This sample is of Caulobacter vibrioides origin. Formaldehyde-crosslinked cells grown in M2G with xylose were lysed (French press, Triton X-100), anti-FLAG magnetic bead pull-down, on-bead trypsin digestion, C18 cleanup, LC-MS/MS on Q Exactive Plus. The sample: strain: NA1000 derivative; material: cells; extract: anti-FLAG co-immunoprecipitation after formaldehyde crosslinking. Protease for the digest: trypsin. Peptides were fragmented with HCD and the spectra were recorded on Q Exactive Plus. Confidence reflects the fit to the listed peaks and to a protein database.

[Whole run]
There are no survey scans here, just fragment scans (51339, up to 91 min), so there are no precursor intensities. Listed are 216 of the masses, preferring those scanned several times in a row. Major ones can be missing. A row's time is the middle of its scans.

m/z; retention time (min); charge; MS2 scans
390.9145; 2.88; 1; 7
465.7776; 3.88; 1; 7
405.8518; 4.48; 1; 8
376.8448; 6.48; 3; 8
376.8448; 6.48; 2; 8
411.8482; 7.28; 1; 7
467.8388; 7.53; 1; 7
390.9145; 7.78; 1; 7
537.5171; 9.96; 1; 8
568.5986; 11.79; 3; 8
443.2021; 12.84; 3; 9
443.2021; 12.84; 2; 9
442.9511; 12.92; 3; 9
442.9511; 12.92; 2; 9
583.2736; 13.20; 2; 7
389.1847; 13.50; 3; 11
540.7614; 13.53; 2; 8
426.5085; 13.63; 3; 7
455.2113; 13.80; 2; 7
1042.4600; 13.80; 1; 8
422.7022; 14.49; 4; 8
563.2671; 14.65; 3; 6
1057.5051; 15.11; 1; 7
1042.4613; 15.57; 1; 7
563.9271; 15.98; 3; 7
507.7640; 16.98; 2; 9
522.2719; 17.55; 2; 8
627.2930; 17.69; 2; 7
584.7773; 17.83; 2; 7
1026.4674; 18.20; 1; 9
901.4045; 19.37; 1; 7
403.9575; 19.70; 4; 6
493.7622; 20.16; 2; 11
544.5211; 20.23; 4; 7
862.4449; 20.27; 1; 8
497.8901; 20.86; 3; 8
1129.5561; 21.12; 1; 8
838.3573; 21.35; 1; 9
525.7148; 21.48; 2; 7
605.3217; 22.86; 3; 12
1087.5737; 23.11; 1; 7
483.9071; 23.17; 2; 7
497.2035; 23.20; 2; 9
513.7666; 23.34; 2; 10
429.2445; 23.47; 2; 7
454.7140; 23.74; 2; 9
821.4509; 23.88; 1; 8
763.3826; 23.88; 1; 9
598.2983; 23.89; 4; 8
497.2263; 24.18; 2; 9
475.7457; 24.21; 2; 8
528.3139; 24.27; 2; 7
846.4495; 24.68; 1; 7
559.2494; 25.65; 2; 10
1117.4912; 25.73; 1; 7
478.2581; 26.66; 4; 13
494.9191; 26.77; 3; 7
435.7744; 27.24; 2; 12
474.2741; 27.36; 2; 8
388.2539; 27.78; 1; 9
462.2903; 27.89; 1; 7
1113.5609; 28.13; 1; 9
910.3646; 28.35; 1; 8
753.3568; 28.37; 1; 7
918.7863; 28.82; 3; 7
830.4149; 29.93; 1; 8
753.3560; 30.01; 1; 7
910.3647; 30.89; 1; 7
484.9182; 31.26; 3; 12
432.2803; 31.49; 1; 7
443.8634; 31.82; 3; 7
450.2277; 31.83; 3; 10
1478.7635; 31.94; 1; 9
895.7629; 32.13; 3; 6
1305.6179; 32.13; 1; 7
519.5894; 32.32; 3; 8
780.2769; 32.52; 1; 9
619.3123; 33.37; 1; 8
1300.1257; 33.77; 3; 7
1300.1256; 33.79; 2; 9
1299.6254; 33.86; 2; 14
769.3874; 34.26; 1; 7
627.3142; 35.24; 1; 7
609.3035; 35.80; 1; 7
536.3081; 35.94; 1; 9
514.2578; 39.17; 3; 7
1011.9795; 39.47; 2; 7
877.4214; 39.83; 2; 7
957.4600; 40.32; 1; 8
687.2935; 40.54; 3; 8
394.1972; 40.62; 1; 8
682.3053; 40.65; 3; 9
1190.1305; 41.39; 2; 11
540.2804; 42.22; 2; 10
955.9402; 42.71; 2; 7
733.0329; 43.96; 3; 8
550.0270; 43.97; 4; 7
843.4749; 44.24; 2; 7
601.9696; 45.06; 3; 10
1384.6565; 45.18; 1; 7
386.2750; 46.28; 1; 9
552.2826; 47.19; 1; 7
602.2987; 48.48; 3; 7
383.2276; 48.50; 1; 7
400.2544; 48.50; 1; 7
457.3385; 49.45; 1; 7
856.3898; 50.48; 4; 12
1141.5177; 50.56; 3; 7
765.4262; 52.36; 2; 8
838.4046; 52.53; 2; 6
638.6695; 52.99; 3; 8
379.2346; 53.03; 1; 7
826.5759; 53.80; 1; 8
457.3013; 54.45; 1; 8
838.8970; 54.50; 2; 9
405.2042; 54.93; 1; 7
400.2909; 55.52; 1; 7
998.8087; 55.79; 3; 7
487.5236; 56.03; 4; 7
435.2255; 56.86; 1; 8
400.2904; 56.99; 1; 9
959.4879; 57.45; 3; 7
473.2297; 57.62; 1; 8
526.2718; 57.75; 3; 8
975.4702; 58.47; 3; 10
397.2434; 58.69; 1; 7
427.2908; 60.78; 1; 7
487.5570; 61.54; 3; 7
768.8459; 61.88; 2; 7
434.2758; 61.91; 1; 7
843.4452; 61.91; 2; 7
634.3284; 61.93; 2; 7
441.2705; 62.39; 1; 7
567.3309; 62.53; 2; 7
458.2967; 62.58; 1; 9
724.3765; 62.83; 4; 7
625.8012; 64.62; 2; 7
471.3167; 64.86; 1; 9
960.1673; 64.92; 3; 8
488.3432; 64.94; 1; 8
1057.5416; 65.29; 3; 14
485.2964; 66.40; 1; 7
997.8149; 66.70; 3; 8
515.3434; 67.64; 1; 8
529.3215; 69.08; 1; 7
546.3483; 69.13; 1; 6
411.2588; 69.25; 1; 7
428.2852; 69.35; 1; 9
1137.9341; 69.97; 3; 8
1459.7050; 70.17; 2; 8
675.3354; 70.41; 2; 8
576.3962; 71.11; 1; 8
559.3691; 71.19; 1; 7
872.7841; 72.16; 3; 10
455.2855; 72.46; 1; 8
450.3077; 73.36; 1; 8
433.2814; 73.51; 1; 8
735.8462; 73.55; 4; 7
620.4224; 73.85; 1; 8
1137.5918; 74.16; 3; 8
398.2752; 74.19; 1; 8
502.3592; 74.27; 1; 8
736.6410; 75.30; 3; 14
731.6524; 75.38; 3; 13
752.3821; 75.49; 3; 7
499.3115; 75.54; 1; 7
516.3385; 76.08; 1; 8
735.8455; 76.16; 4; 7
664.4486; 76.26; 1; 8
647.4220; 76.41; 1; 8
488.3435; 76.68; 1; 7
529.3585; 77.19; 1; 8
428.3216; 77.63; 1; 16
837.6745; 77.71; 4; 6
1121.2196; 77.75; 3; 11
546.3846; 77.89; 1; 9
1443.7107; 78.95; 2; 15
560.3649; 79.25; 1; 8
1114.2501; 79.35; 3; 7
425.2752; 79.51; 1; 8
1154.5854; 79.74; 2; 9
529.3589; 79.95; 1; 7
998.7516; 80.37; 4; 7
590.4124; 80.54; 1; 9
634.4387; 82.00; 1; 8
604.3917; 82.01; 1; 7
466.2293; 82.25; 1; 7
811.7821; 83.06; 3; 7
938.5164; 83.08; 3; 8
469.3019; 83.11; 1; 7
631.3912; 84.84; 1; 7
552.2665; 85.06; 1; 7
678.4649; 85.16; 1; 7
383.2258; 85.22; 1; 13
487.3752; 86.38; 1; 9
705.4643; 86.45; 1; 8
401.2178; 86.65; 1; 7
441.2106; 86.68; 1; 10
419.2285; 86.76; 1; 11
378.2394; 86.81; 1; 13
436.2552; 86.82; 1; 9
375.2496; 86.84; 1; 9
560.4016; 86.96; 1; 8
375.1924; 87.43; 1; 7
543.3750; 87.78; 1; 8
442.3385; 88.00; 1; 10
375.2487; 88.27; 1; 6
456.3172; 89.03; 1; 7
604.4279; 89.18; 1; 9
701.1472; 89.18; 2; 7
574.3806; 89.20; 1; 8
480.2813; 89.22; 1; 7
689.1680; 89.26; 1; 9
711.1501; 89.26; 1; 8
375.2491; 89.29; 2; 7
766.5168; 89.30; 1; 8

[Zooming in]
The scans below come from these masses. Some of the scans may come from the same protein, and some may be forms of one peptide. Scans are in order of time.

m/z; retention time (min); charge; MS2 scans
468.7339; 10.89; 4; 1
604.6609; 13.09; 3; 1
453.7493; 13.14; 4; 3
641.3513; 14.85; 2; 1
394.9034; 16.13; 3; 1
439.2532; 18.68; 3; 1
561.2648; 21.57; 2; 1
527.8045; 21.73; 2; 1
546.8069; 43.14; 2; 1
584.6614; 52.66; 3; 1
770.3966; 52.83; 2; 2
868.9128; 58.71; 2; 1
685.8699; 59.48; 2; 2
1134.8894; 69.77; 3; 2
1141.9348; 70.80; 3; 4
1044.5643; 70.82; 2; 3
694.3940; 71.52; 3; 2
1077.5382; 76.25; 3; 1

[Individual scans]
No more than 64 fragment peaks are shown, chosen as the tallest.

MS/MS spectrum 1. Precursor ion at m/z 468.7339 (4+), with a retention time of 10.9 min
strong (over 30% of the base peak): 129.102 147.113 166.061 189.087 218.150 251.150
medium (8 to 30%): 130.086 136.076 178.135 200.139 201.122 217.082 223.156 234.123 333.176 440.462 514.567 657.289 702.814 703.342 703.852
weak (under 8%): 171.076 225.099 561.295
Sequences that fit: {"LHSESEDRKTGADLDAK": "fairly confident"}
Source protein: PspA/IM30 family regulatory protein (CCNA_02447, A0A0H3CC43)
Explained peaks: 129.102 is y1-H2O, 130.086 is y1-NH3, 147.113 is y1, 189.087 is internal SE-CO, 200.139 is y2-H2O, 201.122 is y2-NH3, 217.082 is internal SE, 218.150 is y2, 223.156 is a2, 225.099 is internal HS, 251.150 is b2, 333.176 is y3, 440.462 is y16(4+), 703.342 is y13(2+)

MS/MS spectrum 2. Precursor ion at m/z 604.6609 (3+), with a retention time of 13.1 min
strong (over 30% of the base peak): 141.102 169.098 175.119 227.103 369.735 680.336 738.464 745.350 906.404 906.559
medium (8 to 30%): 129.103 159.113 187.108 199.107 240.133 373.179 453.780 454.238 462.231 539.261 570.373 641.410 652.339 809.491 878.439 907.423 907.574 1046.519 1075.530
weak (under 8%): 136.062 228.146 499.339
Sequences that fit: {"ARPEPEPEPAPAAKPVR": "fairly confident"}
Source protein: DNA translocase FtsK (ftsK, Q9A262)
Explained peaks: 141.102 is internal PA-CO, 169.098 is internal PA, 175.119 is y1, 199.107 is internal PE-CO, 227.103 is internal PE, 228.146 is b2, 240.133 is internal APA, 369.735 is y7(2+), 453.780 is y9(2+), 454.238 is b4, 499.339 is y4, 570.373 is y5, 641.410 is y6, 680.336 is b6, 738.464 is y7, 906.559 is y9
Another precursor seems to contribute: TAHQTIESQAPADTADR (3+), giving 462.231 is y4, 539.261 is b5, 652.339 is b6, 745.350 is y7

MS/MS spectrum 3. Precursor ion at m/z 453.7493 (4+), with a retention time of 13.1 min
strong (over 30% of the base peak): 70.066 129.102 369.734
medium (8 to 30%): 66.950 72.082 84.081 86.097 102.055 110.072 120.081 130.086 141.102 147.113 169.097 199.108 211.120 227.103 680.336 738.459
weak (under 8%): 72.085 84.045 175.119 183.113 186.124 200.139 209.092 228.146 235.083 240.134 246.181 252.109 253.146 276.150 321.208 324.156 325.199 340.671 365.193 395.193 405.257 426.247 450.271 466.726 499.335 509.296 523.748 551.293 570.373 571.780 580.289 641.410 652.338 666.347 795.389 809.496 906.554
The same neutral mass as scan 2, in a different charge state and at about the same time. Shared peaks include that scan's b6, y1, y4, y5, y6, y7, y7(2+) and y9.
Sequences that fit: {"ARPEPEPEPAPAAKPVR": "confident"}
Source protein: DNA translocase FtsK (ftsK, Q9A262)
Explained peaks: 70.066 is imm. P, 72.082 is imm. V, 84.045 is imm. E-H2O, 84.081 is imm. K-NH3, 102.055 is imm. E, 141.102 is internal PA-CO, 169.097 is internal PA, 175.119 is y1, 186.124 is y3(2+), 199.108 is internal PE-CO, 200.139 is internal AK, 209.092 is internal PE-H2O, 211.120 is b2-NH3, 227.103 is internal PE, 228.146 is b2, 240.134 is internal APA, 276.150 is b5(2+), 321.208 is y6(2+), 324.156 is internal PEP, 325.199 is b3, 340.671 is b6(2+), 369.734 is y7(2+), 395.193 is internal PEPA, 405.257 is y8(2+), 499.335 is y4, 509.296 is y10-H2O(2+), 551.293 is b5, 570.373 is y5, 641.410 is y6, 652.338 is a6, 680.336 is b6, 738.459 is y7, 809.496 is y8, 906.554 is y9

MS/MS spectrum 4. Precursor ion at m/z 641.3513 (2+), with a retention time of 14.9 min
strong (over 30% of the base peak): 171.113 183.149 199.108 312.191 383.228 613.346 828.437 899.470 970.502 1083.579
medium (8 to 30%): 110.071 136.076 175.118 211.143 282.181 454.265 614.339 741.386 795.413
Sequences that fit: {"TPIAASQPAAAQR": "confident"}
Source protein: DNA translocase FtsK (ftsK, Q9A262)
Explained peaks: 171.113 is a2, 175.118 is y1, 183.149 is internal PI-CO, 199.108 is b2, 211.143 is internal PI, 282.181 is internal PIA, 312.191 is b3, 383.228 is b4, 454.265 is b5, 613.346 is y6, 741.386 is y7, 828.437 is y8, 899.470 is y9, 970.502 is y10, 1083.579 is y11

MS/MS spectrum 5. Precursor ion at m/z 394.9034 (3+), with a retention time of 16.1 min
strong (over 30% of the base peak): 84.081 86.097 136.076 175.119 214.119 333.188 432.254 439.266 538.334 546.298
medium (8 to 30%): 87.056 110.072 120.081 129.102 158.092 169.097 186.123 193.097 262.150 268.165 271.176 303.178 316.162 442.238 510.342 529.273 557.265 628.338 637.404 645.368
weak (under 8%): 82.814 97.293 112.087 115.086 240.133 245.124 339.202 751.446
Sequences that fit: {"KAAPAVVNVASR": "confident"}
Source protein: DegP/HtrA-family serine protease (CCNA_01341, A0A0H3C696)
Explained peaks: 84.081 is imm. K-NH3, 87.056 is imm. N, 112.087 is imm. R-NH3, 158.092 is y1-NH3, 169.097 is internal AP, 175.119 is y1, 186.123 is internal VN-CO, 214.119 is internal VN, 240.133 is internal AAP, 245.124 is y2-NH3, 262.150 is y2, 268.165 is internal PAV, 271.176 is b3, 316.162 is y3-NH3, 333.188 is y3, 339.202 is internal APAV, 432.254 is y4, 439.266 is b5, 510.342 is a6, 529.273 is y5-NH3, 538.334 is b6, 546.298 is y5, 628.338 is y6-NH3, 637.404 is b7, 645.368 is y6, 751.446 is b8

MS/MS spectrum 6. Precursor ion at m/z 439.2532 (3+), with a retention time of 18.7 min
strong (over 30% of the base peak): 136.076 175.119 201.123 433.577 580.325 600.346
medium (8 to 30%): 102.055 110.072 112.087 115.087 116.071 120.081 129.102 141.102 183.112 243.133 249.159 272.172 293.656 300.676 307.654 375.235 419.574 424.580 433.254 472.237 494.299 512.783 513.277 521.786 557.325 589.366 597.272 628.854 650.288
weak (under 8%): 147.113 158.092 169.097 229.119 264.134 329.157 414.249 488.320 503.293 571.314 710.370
Sequences that fit: {"RGDRELTITVR": "confident"}
Source protein: DegP/HtrA-family serine protease (CCNA_01341, A0A0H3C696)
Explained peaks: 102.055 is imm. E, 112.087 is imm. R-NH3, 158.092 is y1-NH3, 175.119 is y1, 183.112 is internal TV-H2O, 201.123 is internal TV, 243.133 is b4(2+), 307.654 is b5(2+), 329.157 is b3, 375.235 is y3, 433.254 is p-H2O(3+), 433.577 is p-NH3(3+), 488.320 is y4, 494.299 is y8(2+), 512.783 is b9-H2O(2+), 513.277 is b9-NH3(2+), 521.786 is b9(2+), 571.314 is b10(2+), 580.325 is y10(2+), 589.366 is y5, 597.272 is b5-NH3

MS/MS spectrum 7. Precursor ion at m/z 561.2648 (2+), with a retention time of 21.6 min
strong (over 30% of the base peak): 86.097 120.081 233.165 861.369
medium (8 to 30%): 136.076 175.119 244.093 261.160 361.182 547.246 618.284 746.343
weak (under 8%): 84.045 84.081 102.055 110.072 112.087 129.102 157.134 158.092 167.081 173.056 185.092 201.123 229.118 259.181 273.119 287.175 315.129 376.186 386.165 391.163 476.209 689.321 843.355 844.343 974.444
Sequences that fit: {"FLDGAAADADR": "confident"}
Source protein: Chitooligosaccharide deacetylase (CCNA_02236, A0A0H3CA64)
Explained peaks: 86.097 is imm. L/I, 112.087 is imm. R-NH3, 120.081 is imm. F, 158.092 is y1-NH3, 173.056 is internal DG, 175.119 is y1, 201.123 is internal LD-CO, 229.118 is internal LD, 233.165 is a2, 244.093 is internal DGA, 261.160 is b2, 273.119 is y2-NH3, 315.129 is internal DGAA, 361.182 is y3, 376.186 is b3, 476.209 is y4, 547.246 is y5, 618.284 is y6, 689.321 is y7, 746.343 is y8, 843.355 is y9-H2O, 844.343 is y9-NH3, 861.369 is y9, 974.444 is y10

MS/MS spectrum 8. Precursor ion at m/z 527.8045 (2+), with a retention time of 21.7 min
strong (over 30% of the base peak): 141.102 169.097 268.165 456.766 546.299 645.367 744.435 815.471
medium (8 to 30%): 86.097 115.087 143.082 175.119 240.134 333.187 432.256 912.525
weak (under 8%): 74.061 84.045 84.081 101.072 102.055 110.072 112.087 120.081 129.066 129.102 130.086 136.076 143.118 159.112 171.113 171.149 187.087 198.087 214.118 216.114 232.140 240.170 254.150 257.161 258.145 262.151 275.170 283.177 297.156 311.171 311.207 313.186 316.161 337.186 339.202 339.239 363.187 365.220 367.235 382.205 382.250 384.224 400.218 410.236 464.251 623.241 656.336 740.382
Relative to scan 5, the neutral mass is about 128.09 Da lighter. Recurring here: that scan's y1, y2, y3, y4, y5 and y6. Moved by the same mass: that scan's b3 to 143.082 (b2 here), b5 to 311.171 (b4 here), b6 to 410.236 (b5 here).
Sequences that fit: {"AAPAVVNVASR": "confident"}
Source protein: DegP/HtrA-family serine protease (CCNA_01341, A0A0H3C696)
Explained peaks: 112.087 is imm. R-NH3, 115.087 is a2, 141.102 is internal AP-CO, 143.082 is b2, 143.118 is internal AV-CO, 169.097 is internal AP, 171.113 is internal AV, 175.119 is y1, 214.118 is internal VN, 240.134 is b3, 258.145 is internal VAS, 262.151 is y2, 268.165 is internal PAV, 283.177 is a4, 311.171 is b4, 313.186 is internal VVN, 316.161 is y3-NH3, 333.187 is y3, 339.202 is internal APAV, 367.235 is internal PAVV, 384.224 is internal AVVN, 410.236 is b5, 432.256 is y4, 456.766 is y9(2+), 546.299 is y5, 645.367 is y6, 744.435 is y7, 815.471 is y8, 912.525 is y9

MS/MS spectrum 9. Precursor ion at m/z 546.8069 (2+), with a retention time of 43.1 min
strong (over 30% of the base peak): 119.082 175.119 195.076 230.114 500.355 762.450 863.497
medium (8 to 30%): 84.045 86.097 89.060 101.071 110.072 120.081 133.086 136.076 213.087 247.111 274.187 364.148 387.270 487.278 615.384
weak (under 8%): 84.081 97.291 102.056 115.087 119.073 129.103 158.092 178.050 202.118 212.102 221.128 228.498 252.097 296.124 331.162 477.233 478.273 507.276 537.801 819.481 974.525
Sequences that fit: {"TQTFDLIVR": "confident"}
Source protein: Dihydroorotase (CCNA_00392, A0A0H3C5S1)
Explained peaks: 84.045 is imm. Q-NH3, 86.097 is imm. L/I, 101.071 is imm. Q, 120.081 is imm. F, 158.092 is y1-NH3, 175.119 is y1, 202.118 is a2, 212.102 is b2-H2O, 213.087 is b2-NH3, 230.114 is b2, 274.187 is y2, 331.162 is b3, 364.148 is internal TFD, 387.270 is y3, 477.233 is internal TFDL, 487.278 is y8-H2O(2+), 500.355 is y4, 537.801 is p-H2O(2+), 615.384 is y5, 762.450 is y6, 863.497 is y7, 974.525 is y8-NH3

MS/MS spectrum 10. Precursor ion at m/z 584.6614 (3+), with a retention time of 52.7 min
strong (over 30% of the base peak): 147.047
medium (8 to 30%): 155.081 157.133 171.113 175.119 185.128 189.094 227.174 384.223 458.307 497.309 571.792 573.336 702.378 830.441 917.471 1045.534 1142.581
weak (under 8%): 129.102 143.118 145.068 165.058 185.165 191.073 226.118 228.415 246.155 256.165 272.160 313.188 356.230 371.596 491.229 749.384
Sequences that fit: {"LAAAGILPGASGAEDVLAR": "confident"}
Source protein: PspA/IM30 family regulatory protein (CCNA_02447, A0A0H3CC43)
Explained peaks: 143.118 is internal GI-CO, 155.081 is internal PG, 157.133 is a2, 171.113 is internal GI, 175.119 is y1, 185.128 is b2, 226.118 is internal PGA, 227.174 is internal IL, 246.155 is y2, 256.165 is b3, 313.188 is internal AAGI, 356.230 is a5, 384.223 is b5, 458.307 is y4, 497.309 is b6, 571.792 is y12(2+), 573.336 is y5, 702.378 is y6, 830.441 is y8, 917.471 is y9, 1045.534 is y11, 1142.581 is y12

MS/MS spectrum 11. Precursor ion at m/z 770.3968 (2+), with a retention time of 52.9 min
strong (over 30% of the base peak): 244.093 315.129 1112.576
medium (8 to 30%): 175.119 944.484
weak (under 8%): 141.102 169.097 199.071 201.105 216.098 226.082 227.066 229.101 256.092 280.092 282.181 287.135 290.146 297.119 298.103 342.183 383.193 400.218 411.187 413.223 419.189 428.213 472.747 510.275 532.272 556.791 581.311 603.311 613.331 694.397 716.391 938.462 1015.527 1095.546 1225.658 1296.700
Sequences that fit: {"NEALPAPMLAIEDR": "confident"}
Source protein: PspA/IM30 family regulatory protein (CCNA_02447, A0A0H3CC43)
Explained peaks: 141.102 is internal PA-CO, 169.097 is internal PA, 175.119 is y1, 201.105 is internal PM-CO, 216.098 is a2, 226.082 is b2-H2O, 227.066 is b2-NH3, 229.101 is internal PM, 244.093 is b2, 282.181 is internal ALP, 287.135 is a3, 290.146 is y2, 297.119 is b3-H2O, 298.103 is b3-NH3, 315.129 is b3, 342.183 is internal PML, 400.218 is a4, 411.187 is b4-NH3, 413.223 is internal APML, 419.189 is y3, 428.213 is b4, 472.747 is y8(2+), 510.275 is internal PAPML, 532.272 is y4, 556.791 is y10(2+), 581.311 is internal PAPMLA, 603.311 is y5, 613.331 is y11(2+), 716.391 is y6, 944.484 is y8, 1015.527 is y9, 1095.546 is y10-NH3, 1112.576 is y10, 1225.658 is y11, 1296.700 is y12

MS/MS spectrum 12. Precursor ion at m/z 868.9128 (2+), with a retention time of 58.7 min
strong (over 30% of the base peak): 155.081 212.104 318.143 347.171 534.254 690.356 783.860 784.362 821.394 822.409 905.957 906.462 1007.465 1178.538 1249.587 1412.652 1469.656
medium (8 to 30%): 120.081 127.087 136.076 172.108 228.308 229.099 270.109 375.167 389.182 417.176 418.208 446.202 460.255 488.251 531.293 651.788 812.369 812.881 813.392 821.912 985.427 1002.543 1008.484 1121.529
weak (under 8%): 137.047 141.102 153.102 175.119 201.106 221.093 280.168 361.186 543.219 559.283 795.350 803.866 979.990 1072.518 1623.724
Sequences that fit: {"IGPGYAGNWMRPGDFV": "confident"}
Source protein: DegP/HtrA-family serine protease (CCNA_01341, A0A0H3C696)
Explained peaks: 120.081 is imm. F, 127.087 is internal GP-CO, 136.076 is imm. Y, 153.102 is b2-H2O, 155.081 is internal GP, 212.104 is internal GPG, 221.093 is internal GY, 270.109 is internal PGD, 318.143 is internal PGY, 375.167 is internal GPGY, 389.182 is internal PGYA, 417.176 is internal PGDF, 446.202 is internal PGYAG, 460.255 is a5, 488.251 is b5, 531.293 is a6, 534.254 is y5, 559.283 is b6, 690.356 is y6, 783.860 is y14(2+), 784.362 is y14(2+) 13C, 803.866 is y15-NH3(2+), 812.369 is y15(2+), 821.394 is y7, 1007.465 is y8, 1121.529 is y9, 1178.538 is y10, 1249.587 is y11, 1412.652 is y12, 1469.656 is y13, 1623.724 is y15

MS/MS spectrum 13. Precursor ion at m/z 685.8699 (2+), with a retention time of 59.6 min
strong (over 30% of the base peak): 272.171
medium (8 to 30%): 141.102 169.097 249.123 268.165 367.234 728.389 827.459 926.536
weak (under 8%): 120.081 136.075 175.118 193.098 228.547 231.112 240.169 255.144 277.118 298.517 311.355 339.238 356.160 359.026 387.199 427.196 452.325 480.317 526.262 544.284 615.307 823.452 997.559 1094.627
Sequences that fit: {"EFPAVVLLDDPR": "confident"}
Source protein: DegP/HtrA-family serine protease (CCNA_01341, A0A0H3C696)
Explained peaks: 120.081 is imm. F, 141.102 is internal PA-CO, 169.097 is internal PA, 175.118 is y1, 249.123 is a2, 255.144 is y2-NH3, 268.165 is internal PAV, 272.171 is y2, 277.118 is b2, 356.160 is b3-H2O, 367.234 is internal PAVV, 387.199 is y3, 427.196 is b4-H2O, 480.317 is internal PAVVL, 526.262 is b5-H2O, 544.284 is b5, 615.307 is y5, 728.389 is y6, 827.459 is y7, 926.536 is y8, 997.559 is y9, 1094.627 is y10

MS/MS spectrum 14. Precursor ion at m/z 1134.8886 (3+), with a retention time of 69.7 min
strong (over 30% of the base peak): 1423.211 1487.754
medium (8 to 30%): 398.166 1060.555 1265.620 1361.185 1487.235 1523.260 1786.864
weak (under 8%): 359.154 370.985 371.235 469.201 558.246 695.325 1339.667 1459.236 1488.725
Sequences that fit: {"ASAEAGAPAFGFINAVQNEREPDSAPVLTMWR": "tentative"}
Source protein: Chitooligosaccharide deacetylase (CCNA_02236, A0A0H3CA64), if the peptide is right
Explained peaks: 359.154 is b4, 469.201 is b6-H2O, 558.246 is b7, 1060.555 is y9, 1265.620 is y22(2+), 1423.211 is y25(2+), 1487.235 is y27(2+)

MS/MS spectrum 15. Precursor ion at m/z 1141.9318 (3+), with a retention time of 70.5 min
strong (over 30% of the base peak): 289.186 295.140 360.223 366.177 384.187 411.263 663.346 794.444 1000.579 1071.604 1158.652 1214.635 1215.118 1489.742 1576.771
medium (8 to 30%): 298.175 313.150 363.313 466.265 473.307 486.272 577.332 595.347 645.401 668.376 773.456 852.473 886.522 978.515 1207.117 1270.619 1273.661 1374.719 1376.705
Sequences that fit: no reliable match

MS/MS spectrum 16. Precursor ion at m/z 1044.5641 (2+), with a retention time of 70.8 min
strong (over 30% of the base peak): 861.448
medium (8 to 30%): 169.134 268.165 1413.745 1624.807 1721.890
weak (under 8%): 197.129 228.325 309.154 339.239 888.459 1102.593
Sequences that fit: {"GLPVPPNPVDLTPLETLC[Carbamidomethyl]R": "fairly confident"}
Source protein: Chitooligosaccharide deacetylase (CCNA_02236, A0A0H3CA64)
Explained peaks: 169.134 is internal PV-CO, 197.129 is internal PV, 268.165 is b3, 309.154 is internal PPN, 861.448 is y15(2+), 888.459 is y7, 1102.593 is y9, 1413.745 is y12, 1721.890 is y15

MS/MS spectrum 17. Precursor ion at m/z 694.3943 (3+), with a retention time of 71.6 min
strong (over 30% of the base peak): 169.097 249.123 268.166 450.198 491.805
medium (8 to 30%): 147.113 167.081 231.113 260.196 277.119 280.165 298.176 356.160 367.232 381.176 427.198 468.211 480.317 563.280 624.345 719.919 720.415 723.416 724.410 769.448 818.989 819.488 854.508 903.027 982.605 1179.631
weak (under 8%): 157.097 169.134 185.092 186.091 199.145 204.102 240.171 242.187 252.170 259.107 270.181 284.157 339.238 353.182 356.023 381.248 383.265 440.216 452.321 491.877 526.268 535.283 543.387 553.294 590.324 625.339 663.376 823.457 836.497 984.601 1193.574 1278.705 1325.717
Sequences that fit: {"EFPAVVLLDDPRADLAVLK": "confident"}
Source protein: DegP/HtrA-family serine protease (CCNA_01341, A0A0H3C696)
Explained peaks: 147.113 is y1, 169.097 is internal PA, 199.145 is internal VV, 242.187 is y2-H2O, 249.123 is a2, 259.107 is b2-H2O, 260.196 is y2, 268.166 is internal PAV, 270.181 is internal AVV, 277.119 is b2, 356.160 is b3-H2O, 367.232 is internal PAVV, 383.265 is internal AVVL, 427.198 is b4-H2O, 480.317 is internal PAVVL, 491.805 is y9(2+), 526.268 is b5-H2O, 543.387 is y5, 624.345 is internal PRADLA, 625.339 is b6-H2O, 663.376 is y12(2+), 719.919 is y13(2+), 720.415 is y13(2+) 13C, 769.448 is y14(2+), 818.989 is y15(2+), 819.488 is y15(2+) 13C, 854.508 is y16(2+), 903.027 is y17(2+), 982.605 is y9

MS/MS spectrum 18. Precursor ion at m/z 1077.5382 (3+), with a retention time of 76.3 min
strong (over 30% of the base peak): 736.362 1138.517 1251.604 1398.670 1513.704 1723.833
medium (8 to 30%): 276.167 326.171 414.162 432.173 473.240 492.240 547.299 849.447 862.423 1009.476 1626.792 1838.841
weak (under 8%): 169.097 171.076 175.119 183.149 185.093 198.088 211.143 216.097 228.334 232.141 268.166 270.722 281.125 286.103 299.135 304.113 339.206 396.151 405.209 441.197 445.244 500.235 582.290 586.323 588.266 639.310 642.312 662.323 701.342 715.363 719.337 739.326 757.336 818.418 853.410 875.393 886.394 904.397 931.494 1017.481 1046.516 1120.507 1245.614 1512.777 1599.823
Sequences that fit: {"TLSGNNPFNGATVMNLSPAVAQDLGVDPFAGR": "fairly confident"}
Source protein: DegP/HtrA-family serine protease (CCNA_01341, A0A0H3C696)
Explained peaks: 175.119 is y1, 232.141 is y2, 473.240 is b5, 547.299 is y5, 662.323 is y6, 818.418 is y8, 931.494 is y9, 1046.516 is y10, 1245.614 is y12, 1512.777 is y15, 1599.823 is y16
Another precursor seems to contribute: GASTDPLDFIEC[Carbamidomethyl]IPFSETR (2+), giving 216.097 is b3, 276.167 is y2, 405.209 is y3, 432.173 is b5, 492.240 is y4, 639.310 is y5, 642.312 is b7, 736.362 is y6, 757.336 is b8, 849.447 is y7, 1009.476 is y8, 1138.517 is y9, 1251.604 is y10, 1398.670 is y11, 1513.704 is y12, 1626.792 is y13, 1723.833 is y14

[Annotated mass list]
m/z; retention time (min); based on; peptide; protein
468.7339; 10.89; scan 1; LHSESEDRKTGADLDAK; PspA/IM30 family regulatory protein (A0A0H3CC43)
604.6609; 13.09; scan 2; ARPEPEPEPAPAAKPVR; ftsK
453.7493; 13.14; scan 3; ARPEPEPEPAPAAKPVR; ftsK
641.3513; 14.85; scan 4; TPIAASQPAAAQR; ftsK
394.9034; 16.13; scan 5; KAAPAVVNVASR; DegP/HtrA-family serine protease (A0A0H3C696)
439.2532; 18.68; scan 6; RGDRELTITVR; DegP/HtrA-family serine protease (A0A0H3C696)
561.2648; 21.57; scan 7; FLDGAAADADR; Chitooligosaccharide deacetylase (A0A0H3CA64)
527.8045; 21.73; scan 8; AAPAVVNVASR; DegP/HtrA-family serine protease (A0A0H3C696)
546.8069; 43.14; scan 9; TQTFDLIVR; Dihydroorotase (A0A0H3C5S1)
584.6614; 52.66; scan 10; LAAAGILPGASGAEDVLAR; PspA/IM30 family regulatory protein (A0A0H3CC43)
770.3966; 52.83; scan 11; NEALPAPMLAIEDR; PspA/IM30 family regulatory protein (A0A0H3CC43)
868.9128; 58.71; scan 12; IGPGYAGNWMRPGDFV; DegP/HtrA-family serine protease (A0A0H3C696)
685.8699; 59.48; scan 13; EFPAVVLLDDPR; DegP/HtrA-family serine protease (A0A0H3C696)
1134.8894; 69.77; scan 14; ASAEAGAPAFGFINAVQNEREPDSAPVLTMWR (uncertain); Chitooligosaccharide deacetylase (A0A0H3CA64), if the peptide is right
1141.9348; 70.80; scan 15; no label; -
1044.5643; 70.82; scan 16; GLPVPPNPVDLTPLETLC[Carbamidomethyl]R; Chitooligosaccharide deacetylase (A0A0H3CA64)
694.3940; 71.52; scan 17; EFPAVVLLDDPRADLAVLK; DegP/HtrA-family serine protease (A0A0H3C696)
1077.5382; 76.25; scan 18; TLSGNNPFNGATVMNLSPAVAQDLGVDPFAGR; DegP/HtrA-family serine protease (A0A0H3C696)

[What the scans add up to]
- Scans 1, 10 and 11: 3 peptides of PspA/IM30 family regulatory protein (CCNA_02447, A0A0H3CC43). These scans cover residues 188-223 and 229-242 of its 252 residues.
- Scans 2, 3 and 4: 2 peptides of DNA translocase FtsK (ftsK, Q9A262). These scans cover residues 212-228 and 254-266 of its 819 residues.
- Scans 5, 6, 8, 12, 13, 17 and 18: 7 peptides of DegP/HtrA-family serine protease (CCNA_01341, A0A0H3C696). These scans cover residues 59-70, 132-150, 355-365, 379-410 and 417-432 of its 472 residues.
- Scans 7 and 16: 2 peptides of Chitooligosaccharide deacetylase (CCNA_02236, A0A0H3CA64). These scans cover residues 195-205 and 283-301 of its 301 residues. Scan 14 may belong here too.